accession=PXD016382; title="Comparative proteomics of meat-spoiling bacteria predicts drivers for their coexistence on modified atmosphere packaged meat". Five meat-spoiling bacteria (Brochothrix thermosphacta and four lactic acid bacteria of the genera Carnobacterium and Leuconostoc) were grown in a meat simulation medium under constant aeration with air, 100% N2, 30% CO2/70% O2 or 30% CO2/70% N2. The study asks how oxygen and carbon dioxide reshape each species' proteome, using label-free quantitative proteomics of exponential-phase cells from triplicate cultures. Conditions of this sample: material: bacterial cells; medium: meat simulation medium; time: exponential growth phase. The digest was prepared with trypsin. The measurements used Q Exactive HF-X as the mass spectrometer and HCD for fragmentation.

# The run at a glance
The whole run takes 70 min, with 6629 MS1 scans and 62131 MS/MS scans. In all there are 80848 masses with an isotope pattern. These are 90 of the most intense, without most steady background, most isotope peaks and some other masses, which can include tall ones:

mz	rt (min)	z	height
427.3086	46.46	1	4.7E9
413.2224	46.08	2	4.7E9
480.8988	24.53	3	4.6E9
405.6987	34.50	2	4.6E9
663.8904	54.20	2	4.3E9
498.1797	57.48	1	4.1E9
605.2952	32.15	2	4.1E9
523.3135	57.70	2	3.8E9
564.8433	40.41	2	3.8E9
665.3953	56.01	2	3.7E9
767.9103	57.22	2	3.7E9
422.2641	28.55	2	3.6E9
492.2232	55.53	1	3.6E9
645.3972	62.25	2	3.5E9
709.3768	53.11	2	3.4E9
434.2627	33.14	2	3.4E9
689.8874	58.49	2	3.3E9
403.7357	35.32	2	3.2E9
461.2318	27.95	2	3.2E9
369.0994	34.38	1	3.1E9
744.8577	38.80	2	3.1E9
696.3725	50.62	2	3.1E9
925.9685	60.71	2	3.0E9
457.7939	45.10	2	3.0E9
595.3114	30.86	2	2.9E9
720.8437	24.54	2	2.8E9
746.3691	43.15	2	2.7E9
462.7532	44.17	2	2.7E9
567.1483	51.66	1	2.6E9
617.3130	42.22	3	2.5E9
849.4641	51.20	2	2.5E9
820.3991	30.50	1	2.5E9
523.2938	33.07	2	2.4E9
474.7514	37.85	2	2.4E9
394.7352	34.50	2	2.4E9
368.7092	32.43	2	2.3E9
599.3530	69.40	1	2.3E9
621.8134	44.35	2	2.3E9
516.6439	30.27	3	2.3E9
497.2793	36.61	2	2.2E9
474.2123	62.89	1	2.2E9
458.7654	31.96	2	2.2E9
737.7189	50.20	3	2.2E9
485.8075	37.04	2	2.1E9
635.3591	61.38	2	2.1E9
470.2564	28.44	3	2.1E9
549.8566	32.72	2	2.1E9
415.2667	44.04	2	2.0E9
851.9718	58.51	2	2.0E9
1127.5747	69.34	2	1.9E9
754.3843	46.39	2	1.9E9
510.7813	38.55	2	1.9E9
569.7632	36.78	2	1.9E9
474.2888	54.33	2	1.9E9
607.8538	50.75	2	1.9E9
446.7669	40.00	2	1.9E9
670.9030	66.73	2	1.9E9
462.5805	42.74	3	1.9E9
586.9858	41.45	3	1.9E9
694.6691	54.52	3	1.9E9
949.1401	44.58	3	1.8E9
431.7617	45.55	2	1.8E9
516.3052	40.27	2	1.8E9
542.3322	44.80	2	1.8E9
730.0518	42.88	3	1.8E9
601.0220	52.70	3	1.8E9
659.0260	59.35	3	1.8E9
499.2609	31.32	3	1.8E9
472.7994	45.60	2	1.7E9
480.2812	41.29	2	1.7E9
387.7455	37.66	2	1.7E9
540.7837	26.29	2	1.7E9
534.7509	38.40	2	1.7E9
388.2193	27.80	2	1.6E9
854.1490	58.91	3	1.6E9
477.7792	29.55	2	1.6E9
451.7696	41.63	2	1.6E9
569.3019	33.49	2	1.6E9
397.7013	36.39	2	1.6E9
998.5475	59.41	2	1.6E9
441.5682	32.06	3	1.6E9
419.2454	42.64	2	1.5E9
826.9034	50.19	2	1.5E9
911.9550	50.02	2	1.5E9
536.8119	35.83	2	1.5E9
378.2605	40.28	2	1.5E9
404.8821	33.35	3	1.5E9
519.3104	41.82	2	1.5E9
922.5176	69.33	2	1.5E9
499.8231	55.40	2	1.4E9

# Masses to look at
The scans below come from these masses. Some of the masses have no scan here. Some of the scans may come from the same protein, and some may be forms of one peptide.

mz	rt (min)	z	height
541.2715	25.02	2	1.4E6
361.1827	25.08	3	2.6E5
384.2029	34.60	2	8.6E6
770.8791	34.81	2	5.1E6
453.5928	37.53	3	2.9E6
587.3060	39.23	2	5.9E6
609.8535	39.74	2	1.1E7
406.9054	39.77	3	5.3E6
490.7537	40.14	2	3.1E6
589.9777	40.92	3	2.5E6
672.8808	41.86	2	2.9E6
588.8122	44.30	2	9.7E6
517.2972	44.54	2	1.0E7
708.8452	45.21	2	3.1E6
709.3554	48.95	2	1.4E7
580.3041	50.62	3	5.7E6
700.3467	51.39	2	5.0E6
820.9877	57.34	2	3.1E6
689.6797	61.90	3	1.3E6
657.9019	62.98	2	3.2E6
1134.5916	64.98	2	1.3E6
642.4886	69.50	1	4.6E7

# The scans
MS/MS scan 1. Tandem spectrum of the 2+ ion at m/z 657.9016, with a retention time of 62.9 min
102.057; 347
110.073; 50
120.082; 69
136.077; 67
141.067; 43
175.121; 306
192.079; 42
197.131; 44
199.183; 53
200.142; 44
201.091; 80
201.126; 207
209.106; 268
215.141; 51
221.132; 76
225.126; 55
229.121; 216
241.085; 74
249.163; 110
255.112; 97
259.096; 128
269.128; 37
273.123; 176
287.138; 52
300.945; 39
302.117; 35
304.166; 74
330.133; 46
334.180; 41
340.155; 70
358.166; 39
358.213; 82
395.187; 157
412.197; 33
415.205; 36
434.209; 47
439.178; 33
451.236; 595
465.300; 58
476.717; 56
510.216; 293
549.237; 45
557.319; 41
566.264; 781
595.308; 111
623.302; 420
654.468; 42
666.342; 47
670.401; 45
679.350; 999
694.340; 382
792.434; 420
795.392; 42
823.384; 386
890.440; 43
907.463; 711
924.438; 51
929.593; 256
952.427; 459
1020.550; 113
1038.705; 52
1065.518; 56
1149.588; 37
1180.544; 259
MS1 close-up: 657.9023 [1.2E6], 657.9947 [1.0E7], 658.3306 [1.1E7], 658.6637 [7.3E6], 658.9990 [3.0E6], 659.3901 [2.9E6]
Best candidate: GTNIPQLFAILK
Certainty: weak
From: MurR/RpiR family transcriptional regulator (RAK27_00210, A0AAW9JZW6), if the peptide is right
Annotation: 120.08 immonium F, 141.07 b2-18, 255.11 b3-18, 273.12 b3, 465.30 y8^2, 929.59 y8

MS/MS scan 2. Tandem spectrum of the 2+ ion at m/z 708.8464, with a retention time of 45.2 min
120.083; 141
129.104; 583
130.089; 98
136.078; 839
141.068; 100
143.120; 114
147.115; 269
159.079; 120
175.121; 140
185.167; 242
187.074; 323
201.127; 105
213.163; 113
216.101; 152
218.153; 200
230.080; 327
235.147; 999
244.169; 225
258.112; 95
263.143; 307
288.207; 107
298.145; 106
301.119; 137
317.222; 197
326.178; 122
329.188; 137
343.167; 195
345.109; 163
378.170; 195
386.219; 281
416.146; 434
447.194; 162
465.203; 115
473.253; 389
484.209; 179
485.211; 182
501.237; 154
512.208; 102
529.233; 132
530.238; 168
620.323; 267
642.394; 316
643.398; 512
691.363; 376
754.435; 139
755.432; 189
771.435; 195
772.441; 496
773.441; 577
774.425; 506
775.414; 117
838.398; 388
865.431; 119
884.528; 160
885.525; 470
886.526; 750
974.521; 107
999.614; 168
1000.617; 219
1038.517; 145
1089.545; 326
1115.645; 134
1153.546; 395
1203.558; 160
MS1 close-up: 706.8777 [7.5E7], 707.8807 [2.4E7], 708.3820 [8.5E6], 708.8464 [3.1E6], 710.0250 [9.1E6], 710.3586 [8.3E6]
Best candidate: YVDSIM[+15.9949]AFSPNR picked at isotope +1
Certainty: very strong
From: DUF871 domain-containing protein (RAK27_05845, A0AAW9JRN1)
Annotation: 120.08 immonium F, 136.08 immonium Y, 175.12 y1, 235.15 a2, 263.14 b2, 378.17 b3, 386.22 y3, 447.19 b4-18, 465.20 b4, 473.25 y4, 620.32 y5, 691.36 y6, 838.40 y7, 974.52 y9-64, 1038.52 y9, 1089.55 y10-64, 1153.55 y10

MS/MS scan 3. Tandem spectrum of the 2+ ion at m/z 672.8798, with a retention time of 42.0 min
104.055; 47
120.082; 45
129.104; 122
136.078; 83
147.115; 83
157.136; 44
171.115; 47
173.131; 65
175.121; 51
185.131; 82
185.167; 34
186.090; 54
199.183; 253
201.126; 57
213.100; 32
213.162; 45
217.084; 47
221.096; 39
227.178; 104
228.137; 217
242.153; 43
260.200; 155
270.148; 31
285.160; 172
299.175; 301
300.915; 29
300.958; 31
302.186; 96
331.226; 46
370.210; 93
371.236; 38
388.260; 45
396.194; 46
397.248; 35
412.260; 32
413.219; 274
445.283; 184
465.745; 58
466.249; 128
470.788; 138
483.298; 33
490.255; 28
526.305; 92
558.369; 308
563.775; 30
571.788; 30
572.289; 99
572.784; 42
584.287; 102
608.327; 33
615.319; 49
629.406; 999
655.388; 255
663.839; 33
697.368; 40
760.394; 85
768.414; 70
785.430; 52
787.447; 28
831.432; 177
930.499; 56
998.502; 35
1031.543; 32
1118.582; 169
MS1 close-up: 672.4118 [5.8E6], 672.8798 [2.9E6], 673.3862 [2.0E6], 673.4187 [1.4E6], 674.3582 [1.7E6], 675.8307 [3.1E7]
Best candidate: LISTVAGNVDVEK
Certainty: very strong
From: Ribonucleoside hydrolase RihC (rihC, A0AAW9K686)
Annotation: 129.10 y1-18, 147.12 y1, 199.18 a2, 227.18 b2, 397.25 b4-18, 490.26 y4, 760.39 y7, 831.43 y8, 930.50 y9, 1031.54 y10, 1118.58 y11

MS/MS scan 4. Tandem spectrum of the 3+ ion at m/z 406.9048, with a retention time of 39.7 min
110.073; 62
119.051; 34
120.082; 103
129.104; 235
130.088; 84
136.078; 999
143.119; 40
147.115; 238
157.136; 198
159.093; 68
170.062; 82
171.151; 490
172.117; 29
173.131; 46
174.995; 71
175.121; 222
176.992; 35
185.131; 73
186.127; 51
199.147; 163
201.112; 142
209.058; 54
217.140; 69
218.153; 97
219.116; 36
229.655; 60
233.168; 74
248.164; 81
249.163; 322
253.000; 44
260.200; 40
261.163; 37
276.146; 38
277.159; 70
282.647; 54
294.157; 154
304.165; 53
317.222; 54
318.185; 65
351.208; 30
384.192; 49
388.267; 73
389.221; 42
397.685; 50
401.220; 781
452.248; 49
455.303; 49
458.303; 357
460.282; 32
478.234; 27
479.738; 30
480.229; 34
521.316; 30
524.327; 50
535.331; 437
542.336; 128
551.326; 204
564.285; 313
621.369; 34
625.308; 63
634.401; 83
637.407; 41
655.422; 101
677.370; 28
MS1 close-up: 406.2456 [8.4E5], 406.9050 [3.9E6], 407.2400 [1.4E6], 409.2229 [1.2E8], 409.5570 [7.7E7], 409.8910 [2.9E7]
Best candidate: GKLGVSIYPER
Certainty: very strong
From: DUF871 domain-containing protein (RAK27_05845, A0AAW9JRN1)
Annotation: 136.08 immonium Y, 175.12 y1, 186.13 b2, 201.11 y3^2, 282.65 y4^2, 304.17 y2, 384.19 y3-17, 401.22 y3, 455.30 b5, 524.33 b6-18, 542.34 b6, 564.29 y4, 637.41 b7-18, 655.42 b7, 677.37 y5

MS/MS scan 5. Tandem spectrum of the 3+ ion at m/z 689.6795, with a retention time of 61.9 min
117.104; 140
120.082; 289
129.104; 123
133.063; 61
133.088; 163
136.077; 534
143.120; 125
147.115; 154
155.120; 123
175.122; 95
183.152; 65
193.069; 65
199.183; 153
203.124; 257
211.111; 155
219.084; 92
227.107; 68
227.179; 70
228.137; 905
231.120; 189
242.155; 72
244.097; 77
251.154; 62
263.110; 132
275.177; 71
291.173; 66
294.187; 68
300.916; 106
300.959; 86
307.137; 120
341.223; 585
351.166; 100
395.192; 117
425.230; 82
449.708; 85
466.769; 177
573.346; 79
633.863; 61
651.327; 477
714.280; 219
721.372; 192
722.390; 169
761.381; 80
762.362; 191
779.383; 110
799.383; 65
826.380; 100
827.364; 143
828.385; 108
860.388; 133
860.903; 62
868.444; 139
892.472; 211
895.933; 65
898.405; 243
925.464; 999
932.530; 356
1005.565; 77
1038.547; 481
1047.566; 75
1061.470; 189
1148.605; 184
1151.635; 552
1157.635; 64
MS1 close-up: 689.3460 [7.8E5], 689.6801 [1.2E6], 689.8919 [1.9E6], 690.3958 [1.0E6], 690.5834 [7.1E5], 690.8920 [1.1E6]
Best candidate: MHDVC[+57.0215]AIAYLLQPEMFK picked at isotope +1
Certainty: very strong
From: Ribonucleoside hydrolase RihC (rihC, A0AAW9K686)
Annotation: 120.08 immonium F, 129.10 y1-18, 136.08 immonium Y, 147.12 y1, 294.19 y2, 425.23 y3, 449.71 b8^2, 651.33 y5, 714.28 b6, 761.38 y6-18, 762.36 y6-17, 779.38 y6, 827.36 b7, 892.47 y7, 898.41 b8, 1005.57 y8, 1061.47 b9

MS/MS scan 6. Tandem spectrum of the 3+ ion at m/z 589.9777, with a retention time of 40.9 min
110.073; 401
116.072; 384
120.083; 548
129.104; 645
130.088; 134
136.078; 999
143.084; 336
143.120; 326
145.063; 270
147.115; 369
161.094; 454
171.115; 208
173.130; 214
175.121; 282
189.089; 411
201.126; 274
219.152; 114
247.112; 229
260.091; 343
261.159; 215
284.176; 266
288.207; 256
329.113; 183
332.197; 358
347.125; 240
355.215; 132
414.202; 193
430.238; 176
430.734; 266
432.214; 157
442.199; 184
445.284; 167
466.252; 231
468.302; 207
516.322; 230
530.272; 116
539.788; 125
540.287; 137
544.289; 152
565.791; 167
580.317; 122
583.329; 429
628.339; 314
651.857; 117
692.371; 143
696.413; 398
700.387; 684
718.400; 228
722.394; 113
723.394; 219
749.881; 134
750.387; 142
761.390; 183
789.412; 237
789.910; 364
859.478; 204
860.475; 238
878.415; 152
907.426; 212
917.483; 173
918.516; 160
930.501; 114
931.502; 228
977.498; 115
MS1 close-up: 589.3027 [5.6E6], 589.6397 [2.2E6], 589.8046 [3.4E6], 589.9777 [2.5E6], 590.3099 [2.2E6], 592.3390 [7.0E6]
Best candidate: STFEKDQAYLDLAHK picked at isotope +2
Certainty: very strong
From: DUF871 domain-containing protein (RAK27_05845, A0AAW9JRN1)
Annotation: 110.07 immonium H, 120.08 immonium F, 129.10 y1-18, 130.09 y1-17, 136.08 immonium Y, 147.12 y1, 161.09 a2, 189.09 b2, 284.18 y2, 355.22 y3, 430.24 y7^2, 468.30 y4, 583.33 y5, 696.41 y6, 789.41 y13^2, 789.91 y13^2 isotope, 859.48 y7, 860.48 y7 isotope, 907.43 b8

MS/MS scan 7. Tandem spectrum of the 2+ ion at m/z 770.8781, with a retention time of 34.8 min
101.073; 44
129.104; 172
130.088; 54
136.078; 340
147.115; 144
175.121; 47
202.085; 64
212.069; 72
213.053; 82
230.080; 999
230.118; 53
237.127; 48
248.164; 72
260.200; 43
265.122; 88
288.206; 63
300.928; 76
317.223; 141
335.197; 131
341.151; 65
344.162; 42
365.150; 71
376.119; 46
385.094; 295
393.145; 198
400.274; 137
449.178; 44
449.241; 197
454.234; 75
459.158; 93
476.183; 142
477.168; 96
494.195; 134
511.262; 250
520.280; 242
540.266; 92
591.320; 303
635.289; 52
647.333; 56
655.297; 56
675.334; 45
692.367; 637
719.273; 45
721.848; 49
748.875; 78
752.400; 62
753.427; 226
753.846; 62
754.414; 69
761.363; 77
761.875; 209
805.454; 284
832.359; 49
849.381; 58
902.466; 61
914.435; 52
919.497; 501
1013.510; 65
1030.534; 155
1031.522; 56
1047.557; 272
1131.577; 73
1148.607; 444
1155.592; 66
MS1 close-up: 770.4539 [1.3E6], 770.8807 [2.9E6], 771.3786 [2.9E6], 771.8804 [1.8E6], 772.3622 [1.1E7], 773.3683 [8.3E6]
Best candidate: DNYTQNLTAANSTK
Certainty: very strong
From: MurR/RpiR family transcriptional regulator (RAK27_00210, A0AAW9JZW6)
Annotation: 101.07 immonium Q, 129.10 y1-18, 130.09 y1-17, 136.08 immonium Y, 147.12 y1, 202.09 a2, 212.07 b2-18, 213.05 b2-17, 230.08 b2, 230.12 internal-TQ, 237.13 internal-YT-28, 248.16 y2, 265.12 internal-YT, 335.20 y3, 344.16 internal-TQN, 365.15 a3, 376.12 b3-17, 393.15 b3, 449.24 y4, 476.18 b4-18, 477.17 b4-17, 494.20 b4, 520.28 y5, 591.32 y6, 647.33 y12-18^2, 675.33 y7-17, 692.37 y7, 719.27 b6-17, 761.88 precursor-18^2, 805.45 y8, 832.36 b7-17, 849.38 b7, 902.47 y9-17, 919.50 y9, 1030.53 y10-17, 1047.56 y10, 1131.58 y11-17, 1148.61 y11

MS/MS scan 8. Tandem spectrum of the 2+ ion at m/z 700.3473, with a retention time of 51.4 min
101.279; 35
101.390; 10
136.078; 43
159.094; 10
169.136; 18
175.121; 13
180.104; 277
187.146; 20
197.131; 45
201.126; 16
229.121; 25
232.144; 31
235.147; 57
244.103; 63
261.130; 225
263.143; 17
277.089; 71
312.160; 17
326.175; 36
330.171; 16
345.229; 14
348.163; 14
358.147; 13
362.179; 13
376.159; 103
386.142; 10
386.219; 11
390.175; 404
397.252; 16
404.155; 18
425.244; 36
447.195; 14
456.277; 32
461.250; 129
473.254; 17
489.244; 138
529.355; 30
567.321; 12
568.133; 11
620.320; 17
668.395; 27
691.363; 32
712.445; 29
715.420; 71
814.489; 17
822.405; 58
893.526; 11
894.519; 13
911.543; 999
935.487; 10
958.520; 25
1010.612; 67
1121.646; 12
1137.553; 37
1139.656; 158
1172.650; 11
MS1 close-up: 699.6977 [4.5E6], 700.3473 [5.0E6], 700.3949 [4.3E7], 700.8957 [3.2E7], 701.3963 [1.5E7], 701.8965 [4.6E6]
Best candidate: YVDSIMAFSPNR
Certainty: strong
From: DUF871 domain-containing protein (RAK27_05845, A0AAW9JRN1)
Annotation: 136.08 immonium Y, 175.12 y1, 235.15 a2, 263.14 b2, 386.22 y3, 447.20 b4-18, 473.25 y4, 620.32 y5, 691.36 y6, 822.41 y7, 935.49 y8, 1137.55 y10
Likely co-fragmented peptide: IM[+15.9949]EVPVGEALIGR/2 at m/z 700.40, with 232.14 y2, 261.13 b2, 345.23 y3, 390.18 b3, 489.24 b4, 529.36 y5, 715.42 y7, 814.49 y8, 911.54 y9, 1010.61 y10, 1139.66 y11

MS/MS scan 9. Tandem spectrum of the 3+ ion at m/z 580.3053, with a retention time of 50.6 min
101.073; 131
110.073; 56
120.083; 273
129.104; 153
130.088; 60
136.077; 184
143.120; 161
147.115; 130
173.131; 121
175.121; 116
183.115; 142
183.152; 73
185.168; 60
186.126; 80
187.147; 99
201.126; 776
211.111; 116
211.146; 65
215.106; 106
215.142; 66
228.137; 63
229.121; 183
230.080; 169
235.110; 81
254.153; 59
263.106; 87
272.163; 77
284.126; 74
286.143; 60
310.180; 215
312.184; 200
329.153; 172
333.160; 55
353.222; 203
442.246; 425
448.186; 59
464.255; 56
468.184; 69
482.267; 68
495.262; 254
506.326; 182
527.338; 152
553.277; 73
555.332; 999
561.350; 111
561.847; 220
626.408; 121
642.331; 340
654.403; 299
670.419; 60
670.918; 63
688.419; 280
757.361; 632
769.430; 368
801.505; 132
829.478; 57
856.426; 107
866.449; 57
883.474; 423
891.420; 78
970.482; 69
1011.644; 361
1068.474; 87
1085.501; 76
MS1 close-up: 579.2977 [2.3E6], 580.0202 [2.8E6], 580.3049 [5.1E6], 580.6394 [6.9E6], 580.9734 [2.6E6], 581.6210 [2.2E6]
Best candidate: RGDLLVDNVDFGQYK
Certainty: very strong
From: DUF871 domain-containing protein (RAK27_05845, A0AAW9JRN1)
Annotation: 101.07 immonium Q, 120.08 immonium F, 129.10 y1-18, 130.09 y1-17, 136.08 immonium Y, 147.12 y1, 211.11 y3-17^2, 215.11 internal-VD, 230.08 internal-DN, 235.11 internal-DF-28, 263.11 internal-DF, 310.18 y2, 333.16 internal-FGQ, 442.25 b4, 448.19 internal-DFGQ, 495.26 y4, 527.34 a5, 555.33 b5, 626.41 a6, 642.33 y5, 654.40 b6, 757.36 y6, 769.43 b7, 856.43 y7, 866.45 b8-17, 883.47 b8, 970.48 y8, 1068.47 y9-17, 1085.50 y9
Likely co-fragmented peptide: EVGITVQPLIGGASIKR/3 at m/z 580.02, with 175.12 y1, 229.12 b2, 286.14 b3, 688.42 y7, 801.51 y8, 1011.64 y10

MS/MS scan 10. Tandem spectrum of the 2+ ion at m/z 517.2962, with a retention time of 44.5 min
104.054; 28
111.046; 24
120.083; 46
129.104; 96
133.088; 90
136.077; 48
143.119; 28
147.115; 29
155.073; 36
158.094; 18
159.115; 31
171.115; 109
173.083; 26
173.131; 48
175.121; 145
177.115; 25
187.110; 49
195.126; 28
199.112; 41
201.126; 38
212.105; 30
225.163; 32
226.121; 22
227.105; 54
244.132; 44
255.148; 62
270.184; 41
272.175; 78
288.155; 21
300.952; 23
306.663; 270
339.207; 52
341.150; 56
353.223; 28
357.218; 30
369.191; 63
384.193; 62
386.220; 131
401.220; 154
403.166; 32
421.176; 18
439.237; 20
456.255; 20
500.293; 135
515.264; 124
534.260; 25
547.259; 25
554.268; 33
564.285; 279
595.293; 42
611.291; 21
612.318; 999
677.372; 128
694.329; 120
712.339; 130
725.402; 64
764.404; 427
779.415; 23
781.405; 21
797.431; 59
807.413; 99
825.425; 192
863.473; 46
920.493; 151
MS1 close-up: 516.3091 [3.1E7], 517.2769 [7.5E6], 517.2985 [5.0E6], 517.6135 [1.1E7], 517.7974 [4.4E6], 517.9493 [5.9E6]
Against scan 4, the neutral mass is about 185.11 Da lighter. Recurring here: that scan's y1, y3, y4 and y5. Shifted by that mass: scan 4's b5 to 270.18 (b3 here), b6 to 357.22 (b4 here).
Best candidate: LGVSIYPER
Certainty: very strong
From: DUF871 domain-containing protein (RAK27_05845, A0AAW9JRN1)
Annotation: 136.08 immonium Y, 143.12 a2, 158.09 y1-17, 171.12 b2, 175.12 y1, 226.12 internal-GVS-18, 244.13 internal-GVS, 270.18 b3, 339.21 b4-18, 357.22 b4, 384.19 y3-17, 401.22 y3, 547.26 y4-17, 564.29 y4, 677.37 y5, 764.40 y6, 863.47 y7, 920.49 y8
Likely co-fragmented peptide: KYFDGTIIPENPR/3 at m/z 517.28, with 272.18 y2, 386.22 y3, 439.24 b3, 515.26 y4, 554.27 b4, 611.29 b5, 612.32 y5, 712.34 b6, 725.40 y6, 825.43 b7

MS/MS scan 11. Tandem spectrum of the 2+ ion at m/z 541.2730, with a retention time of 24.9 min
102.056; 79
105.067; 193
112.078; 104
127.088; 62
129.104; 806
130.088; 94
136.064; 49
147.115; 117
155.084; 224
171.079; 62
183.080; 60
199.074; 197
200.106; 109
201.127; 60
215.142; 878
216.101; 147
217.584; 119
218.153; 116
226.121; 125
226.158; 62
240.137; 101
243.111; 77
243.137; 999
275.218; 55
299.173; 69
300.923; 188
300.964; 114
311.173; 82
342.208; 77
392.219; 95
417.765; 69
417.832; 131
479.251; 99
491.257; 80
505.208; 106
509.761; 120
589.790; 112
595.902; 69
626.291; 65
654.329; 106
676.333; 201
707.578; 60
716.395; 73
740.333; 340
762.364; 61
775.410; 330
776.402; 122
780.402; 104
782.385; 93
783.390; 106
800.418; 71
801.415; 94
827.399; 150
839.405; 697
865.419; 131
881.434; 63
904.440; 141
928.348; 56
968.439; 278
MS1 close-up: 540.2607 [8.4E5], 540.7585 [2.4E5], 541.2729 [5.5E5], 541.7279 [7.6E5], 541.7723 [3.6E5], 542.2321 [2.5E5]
Best candidate: IEVNM[+15.9949]SSGTK
Certainty: very strong
From: DUF871 domain-containing protein (RAK27_05845, A0AAW9JRN1)
Annotation: 102.06 immonium E, 129.10 y1-18, 130.09 y1-17, 147.12 y1, 215.14 a2, 243.14 b2, 342.21 b3, 392.22 y4, 479.25 y5, 626.29 y6, 676.33 y7-64, 740.33 y7, 775.41 y8-64, 839.41 y8, 968.44 y9

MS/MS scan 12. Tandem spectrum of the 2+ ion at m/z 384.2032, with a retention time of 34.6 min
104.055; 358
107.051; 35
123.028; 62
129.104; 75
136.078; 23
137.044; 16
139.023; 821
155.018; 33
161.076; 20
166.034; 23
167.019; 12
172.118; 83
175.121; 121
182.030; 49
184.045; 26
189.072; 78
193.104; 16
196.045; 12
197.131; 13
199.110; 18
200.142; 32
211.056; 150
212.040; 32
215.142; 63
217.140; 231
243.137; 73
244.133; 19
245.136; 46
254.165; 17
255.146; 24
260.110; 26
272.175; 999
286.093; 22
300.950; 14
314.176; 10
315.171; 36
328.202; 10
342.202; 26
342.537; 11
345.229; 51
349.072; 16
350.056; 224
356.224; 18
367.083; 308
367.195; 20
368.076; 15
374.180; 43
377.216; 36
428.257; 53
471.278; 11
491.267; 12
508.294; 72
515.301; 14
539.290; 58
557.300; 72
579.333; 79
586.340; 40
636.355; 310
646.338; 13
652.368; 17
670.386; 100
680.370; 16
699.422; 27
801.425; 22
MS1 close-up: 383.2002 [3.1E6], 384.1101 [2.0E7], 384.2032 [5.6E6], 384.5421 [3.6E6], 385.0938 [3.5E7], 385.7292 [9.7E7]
Best candidate: MGAYGIR
Certainty: very strong
From: DUF871 domain-containing protein (RAK27_05845, A0AAW9JRN1)
Annotation: 104.06 immonium M, 136.08 immonium Y, 161.08 a2, 175.12 y1, 189.07 b2, 260.11 b3, 328.20 y3-17, 345.23 y3, 491.27 y4-17, 508.29 y4, 579.33 y5, 636.36 y6

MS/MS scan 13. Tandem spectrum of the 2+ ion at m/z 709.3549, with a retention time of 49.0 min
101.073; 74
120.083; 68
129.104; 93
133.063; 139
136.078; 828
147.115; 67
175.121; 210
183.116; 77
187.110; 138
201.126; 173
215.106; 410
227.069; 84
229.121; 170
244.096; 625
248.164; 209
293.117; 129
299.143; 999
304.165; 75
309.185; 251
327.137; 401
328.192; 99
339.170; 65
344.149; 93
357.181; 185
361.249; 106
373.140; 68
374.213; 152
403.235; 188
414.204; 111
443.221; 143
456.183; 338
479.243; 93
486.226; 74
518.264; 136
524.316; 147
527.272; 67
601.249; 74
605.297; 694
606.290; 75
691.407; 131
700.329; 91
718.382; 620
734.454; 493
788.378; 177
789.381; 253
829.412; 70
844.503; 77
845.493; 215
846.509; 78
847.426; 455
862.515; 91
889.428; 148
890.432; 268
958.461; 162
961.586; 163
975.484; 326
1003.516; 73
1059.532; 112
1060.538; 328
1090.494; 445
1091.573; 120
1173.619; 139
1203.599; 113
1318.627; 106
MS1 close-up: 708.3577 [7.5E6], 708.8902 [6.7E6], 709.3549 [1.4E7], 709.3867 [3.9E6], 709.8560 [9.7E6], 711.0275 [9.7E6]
Best candidate: VDLDQEISDVER
Certainty: very strong
From: DUF871 domain-containing protein (RAK27_05845, A0AAW9JRN1)
Annotation: 101.07 immonium Q, 175.12 y1, 187.11 a2, 215.11 b2, 304.17 y2, 328.19 b3, 344.15 internal-DLD, 357.18 internal-LDQ, 373.14 internal-DQE, 403.24 y3, 443.22 b4, 479.24 y8-18^2, 486.23 internal-LDQE, 518.26 y4, 605.30 y5, 700.33 b6, 718.38 y6, 829.41 y7-18, 847.43 y7, 958.46 y8-17, 975.48 y8, 1203.60 y10, 1318.63 y11
Likely co-fragmented peptide: YYEVQPIYITK/2 at m/z 708.88, with 147.12 y1, 248.16 y2, 327.14 b2, 361.25 y3, 456.18 b3, 524.32 y4, 734.45 y6, 862.52 y7, 961.59 y8

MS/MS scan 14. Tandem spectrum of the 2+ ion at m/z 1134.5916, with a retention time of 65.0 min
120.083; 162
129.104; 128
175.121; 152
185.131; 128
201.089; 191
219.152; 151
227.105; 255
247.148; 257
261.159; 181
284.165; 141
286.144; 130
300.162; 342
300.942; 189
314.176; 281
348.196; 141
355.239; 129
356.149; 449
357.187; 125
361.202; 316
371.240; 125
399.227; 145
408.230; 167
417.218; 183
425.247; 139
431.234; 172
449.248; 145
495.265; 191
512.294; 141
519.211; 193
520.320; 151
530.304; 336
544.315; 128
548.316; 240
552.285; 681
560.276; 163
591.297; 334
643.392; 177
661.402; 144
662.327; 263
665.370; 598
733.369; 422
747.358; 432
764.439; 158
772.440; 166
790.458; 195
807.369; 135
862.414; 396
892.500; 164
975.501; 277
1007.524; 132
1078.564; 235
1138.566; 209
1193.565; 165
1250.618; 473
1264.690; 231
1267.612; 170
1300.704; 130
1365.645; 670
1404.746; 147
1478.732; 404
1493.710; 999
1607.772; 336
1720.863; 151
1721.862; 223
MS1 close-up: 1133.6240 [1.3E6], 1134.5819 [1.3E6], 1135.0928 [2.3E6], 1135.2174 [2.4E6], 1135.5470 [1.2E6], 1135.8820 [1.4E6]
Best candidate: VFTSLLEIDGDADQVLGSFNK
Certainty: very strong
From: DUF871 domain-containing protein (RAK27_05845, A0AAW9JRN1)
Annotation: 120.08 immonium F, 129.10 y1-18, 219.15 a2, 247.15 b2, 261.16 y2, 286.14 internal-IDG, 348.20 b3, 408.23 y3, 417.22 b4-18, 449.25 internal-FTSL, 495.27 y4, 520.32 a5, 530.30 b5-18, 548.32 b5, 552.29 y5, 643.39 b6-18, 661.40 b6, 665.37 y6, 764.44 y7, 772.44 b7-18, 892.50 y8, 1007.52 y9, 1078.56 y10, 1250.62 y12, 1365.65 y13, 1478.73 y14, 1607.77 y15, 1720.86 y16, 1721.86 y16 isotope

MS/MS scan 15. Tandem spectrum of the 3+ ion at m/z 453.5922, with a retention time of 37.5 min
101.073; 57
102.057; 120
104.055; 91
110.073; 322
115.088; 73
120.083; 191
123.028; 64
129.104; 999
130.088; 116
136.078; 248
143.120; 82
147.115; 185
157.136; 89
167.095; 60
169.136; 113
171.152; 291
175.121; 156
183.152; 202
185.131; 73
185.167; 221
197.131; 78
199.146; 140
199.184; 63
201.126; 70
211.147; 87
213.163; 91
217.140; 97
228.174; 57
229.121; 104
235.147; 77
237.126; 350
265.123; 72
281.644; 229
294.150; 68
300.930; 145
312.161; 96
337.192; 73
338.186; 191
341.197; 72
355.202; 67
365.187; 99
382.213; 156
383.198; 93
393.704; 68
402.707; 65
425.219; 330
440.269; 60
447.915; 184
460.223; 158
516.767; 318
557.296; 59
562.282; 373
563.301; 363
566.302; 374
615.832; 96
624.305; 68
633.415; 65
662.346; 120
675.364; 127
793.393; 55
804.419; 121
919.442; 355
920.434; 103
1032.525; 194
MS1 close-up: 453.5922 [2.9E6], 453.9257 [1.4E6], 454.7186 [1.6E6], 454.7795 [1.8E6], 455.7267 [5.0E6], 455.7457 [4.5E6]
Best candidate: KVVLDELHSYR
Certainty: very strong
From: DUF871 domain-containing protein (RAK27_05845, A0AAW9JRN1)
Annotation: 102.06 immonium E, 110.07 immonium H, 136.08 immonium Y, 175.12 y1, 211.15 b2-17, 228.17 b2, 281.64 y4^2, 338.19 y2, 393.70 y6-18^2, 402.71 y6^2, 425.22 y3, 447.92 precursor-17^3, 460.22 y7^2, 516.77 y8^2, 557.30 y9-18^2, 562.28 y4, 566.30 y9^2, 615.83 y10^2, 675.36 y5, 804.42 y6, 919.44 y7, 1032.53 y8

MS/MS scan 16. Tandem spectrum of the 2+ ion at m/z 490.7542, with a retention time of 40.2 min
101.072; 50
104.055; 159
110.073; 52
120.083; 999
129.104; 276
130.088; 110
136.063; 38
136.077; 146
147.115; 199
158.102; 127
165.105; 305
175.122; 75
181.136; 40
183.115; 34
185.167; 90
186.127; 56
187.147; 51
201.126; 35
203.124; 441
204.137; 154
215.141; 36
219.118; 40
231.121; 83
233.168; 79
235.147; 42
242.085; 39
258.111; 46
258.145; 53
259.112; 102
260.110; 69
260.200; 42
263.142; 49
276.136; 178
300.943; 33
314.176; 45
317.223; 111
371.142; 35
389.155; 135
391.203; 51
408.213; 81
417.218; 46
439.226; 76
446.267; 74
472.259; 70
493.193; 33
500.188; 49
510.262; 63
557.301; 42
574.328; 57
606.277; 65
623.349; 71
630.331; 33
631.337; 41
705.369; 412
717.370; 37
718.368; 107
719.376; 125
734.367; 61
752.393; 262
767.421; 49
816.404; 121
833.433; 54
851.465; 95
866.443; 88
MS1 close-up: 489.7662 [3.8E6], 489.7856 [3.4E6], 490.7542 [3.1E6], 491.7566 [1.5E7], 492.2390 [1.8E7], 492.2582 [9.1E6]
Best candidate: FQMQEIGK
Certainty: very strong
From: MurR/RpiR family transcriptional regulator (RAK27_00210, A0AAW9JZW6)
Annotation: 101.07 immonium Q, 104.06 immonium M, 120.08 immonium F, 129.10 y1-18, 130.09 y1-17, 147.12 y1, 186.13 y2-18, 204.14 y2, 258.11 internal-QE, 259.11 b2-17, 260.11 internal-QM, 276.14 b2, 317.22 y3, 371.14 internal-MQE-18, 389.16 internal-MQE, 408.21 y7-18^2, 417.22 y7^2, 446.27 y4, 557.30 y5-17, 574.33 y5, 705.37 y6, 816.40 y7-17, 833.43 y7

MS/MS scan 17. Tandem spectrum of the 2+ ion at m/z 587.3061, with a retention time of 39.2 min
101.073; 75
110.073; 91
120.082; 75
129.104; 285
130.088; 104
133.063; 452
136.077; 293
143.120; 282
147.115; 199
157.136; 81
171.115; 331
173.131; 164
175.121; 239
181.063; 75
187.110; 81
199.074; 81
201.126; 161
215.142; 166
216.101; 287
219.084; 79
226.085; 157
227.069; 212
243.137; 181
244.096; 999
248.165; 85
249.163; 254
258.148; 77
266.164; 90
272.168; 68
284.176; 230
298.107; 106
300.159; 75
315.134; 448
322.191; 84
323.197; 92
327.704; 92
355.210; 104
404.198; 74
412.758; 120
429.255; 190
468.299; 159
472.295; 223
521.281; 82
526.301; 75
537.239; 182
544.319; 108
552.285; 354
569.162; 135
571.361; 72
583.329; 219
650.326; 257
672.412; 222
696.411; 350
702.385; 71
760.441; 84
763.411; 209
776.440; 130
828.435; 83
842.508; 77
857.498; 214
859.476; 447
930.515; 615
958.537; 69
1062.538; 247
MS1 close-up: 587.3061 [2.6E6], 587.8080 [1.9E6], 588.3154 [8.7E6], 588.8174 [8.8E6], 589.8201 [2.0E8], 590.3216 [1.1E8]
Best candidate: DQAYLDLAHK
Certainty: very strong
From: DUF871 domain-containing protein (RAK27_05845, A0AAW9JRN1)
Annotation: 101.07 immonium Q, 110.07 immonium H, 129.10 y1-18, 130.09 y1-17, 136.08 immonium Y, 147.12 y1, 216.10 a2, 226.09 b2-18, 227.07 b2-17, 244.10 b2, 266.16 y2-18, 284.18 y2, 298.11 b3-17, 300.16 internal-DLA, 315.13 b3, 322.19 internal-LAH, 355.21 y3, 468.30 y4, 521.28 y9-17^2, 583.33 y5, 696.41 y6, 859.48 y7, 930.52 y8

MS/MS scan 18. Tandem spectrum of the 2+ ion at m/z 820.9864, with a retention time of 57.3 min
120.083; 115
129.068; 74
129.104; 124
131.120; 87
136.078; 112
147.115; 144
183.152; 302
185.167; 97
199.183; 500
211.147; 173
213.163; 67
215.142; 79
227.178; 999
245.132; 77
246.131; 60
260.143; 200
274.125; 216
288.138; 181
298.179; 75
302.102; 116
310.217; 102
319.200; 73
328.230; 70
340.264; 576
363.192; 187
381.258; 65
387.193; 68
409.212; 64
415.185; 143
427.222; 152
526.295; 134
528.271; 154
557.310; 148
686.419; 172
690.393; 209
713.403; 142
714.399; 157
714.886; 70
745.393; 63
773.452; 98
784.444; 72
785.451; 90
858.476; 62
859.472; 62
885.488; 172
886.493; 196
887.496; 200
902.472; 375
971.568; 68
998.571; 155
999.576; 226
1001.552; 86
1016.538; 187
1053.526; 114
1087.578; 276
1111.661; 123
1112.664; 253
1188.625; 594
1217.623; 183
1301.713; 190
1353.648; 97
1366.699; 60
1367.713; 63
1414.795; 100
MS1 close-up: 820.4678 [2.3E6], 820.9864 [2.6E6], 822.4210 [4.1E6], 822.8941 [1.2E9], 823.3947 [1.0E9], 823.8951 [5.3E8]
Best candidate: ILLITAENSPLLSEK
Certainty: very strong
From: MurR/RpiR family transcriptional regulator (RAK27_00210, A0AAW9JZW6)
Annotation: 129.10 y1-18, 147.12 y1, 199.18 a2, 227.18 b2, 298.18 internal-SPL, 328.23 internal-LIT, 340.26 b3, 363.19 y3, 686.42 y6, 773.45 y7, 887.50 y8, 1016.54 y9, 1087.58 y10, 1188.63 y11, 1301.71 y12, 1414.80 y13
Likely co-fragmented peptide: VLPISEVPDPVFAEK/2 at m/z 820.46, with 213.16 b2, 310.22 b3, 690.39 y6, 902.47 y8, 1217.62 y11

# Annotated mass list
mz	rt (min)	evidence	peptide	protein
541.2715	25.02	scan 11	IEVNM[+15.9949]SSGTK	DUF871 domain-containing protein (A0AAW9JRN1)
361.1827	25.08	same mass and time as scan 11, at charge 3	IEVNM[+15.9949]SSGTK	DUF871 domain-containing protein (A0AAW9JRN1)
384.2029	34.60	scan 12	MGAYGIR	DUF871 domain-containing protein (A0AAW9JRN1)
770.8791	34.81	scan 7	DNYTQNLTAANSTK	MurR/RpiR family transcriptional regulator (A0AAW9JZW6)
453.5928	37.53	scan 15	KVVLDELHSYR	DUF871 domain-containing protein (A0AAW9JRN1)
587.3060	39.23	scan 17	DQAYLDLAHK	DUF871 domain-containing protein (A0AAW9JRN1)
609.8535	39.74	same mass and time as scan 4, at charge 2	GKLGVSIYPER	DUF871 domain-containing protein (A0AAW9JRN1)
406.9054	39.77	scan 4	GKLGVSIYPER	DUF871 domain-containing protein (A0AAW9JRN1)
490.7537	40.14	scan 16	FQMQEIGK	MurR/RpiR family transcriptional regulator (A0AAW9JZW6)
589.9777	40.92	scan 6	STFEKDQAYLDLAHK picked at isotope +2	DUF871 domain-containing protein (A0AAW9JRN1)
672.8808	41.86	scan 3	LISTVAGNVDVEK	rihC
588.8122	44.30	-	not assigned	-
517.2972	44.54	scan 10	LGVSIYPER	DUF871 domain-containing protein (A0AAW9JRN1)
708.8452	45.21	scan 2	YVDSIM[+15.9949]AFSPNR picked at isotope +1	DUF871 domain-containing protein (A0AAW9JRN1)
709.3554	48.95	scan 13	VDLDQEISDVER	DUF871 domain-containing protein (A0AAW9JRN1)
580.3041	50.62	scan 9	RGDLLVDNVDFGQYK	DUF871 domain-containing protein (A0AAW9JRN1)
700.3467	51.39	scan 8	YVDSIMAFSPNR	DUF871 domain-containing protein (A0AAW9JRN1)
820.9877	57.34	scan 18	ILLITAENSPLLSEK	MurR/RpiR family transcriptional regulator (A0AAW9JZW6)
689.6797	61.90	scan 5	MHDVC[+57.0215]AIAYLLQPEMFK picked at isotope +1	rihC
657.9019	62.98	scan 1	GTNIPQLFAILK (uncertain)	MurR/RpiR family transcriptional regulator (A0AAW9JZW6), if the peptide is right
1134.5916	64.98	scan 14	VFTSLLEIDGDADQVLGSFNK	DUF871 domain-containing protein (A0AAW9JRN1)
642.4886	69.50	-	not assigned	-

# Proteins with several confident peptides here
- Scans 2, 4, 6, 8, 9, 10, 11, 12, 13, 14, 15 and 17: 11 peptides of DUF871 domain-containing protein (RAK27_05845, A0AAW9JRN1). These scans cover residues 2-27, 33-53, 90-96, 118-139, 250-272 and 304-318 of its 363 residues.
- Scans 3 and 5: 2 peptides of Ribonucleoside hydrolase RihC (rihC, A0AAW9K686). These scans cover residues 33-45 and 233-249 of its 304 residues.
- Scans 7, 16 and 18: 3 peptides of MurR/RpiR family transcriptional regulator (RAK27_00210, A0AAW9JZW6). These scans cover residues 151-158, 165-178 and 208-222 of its 283 residues. Scan 1 may belong here too.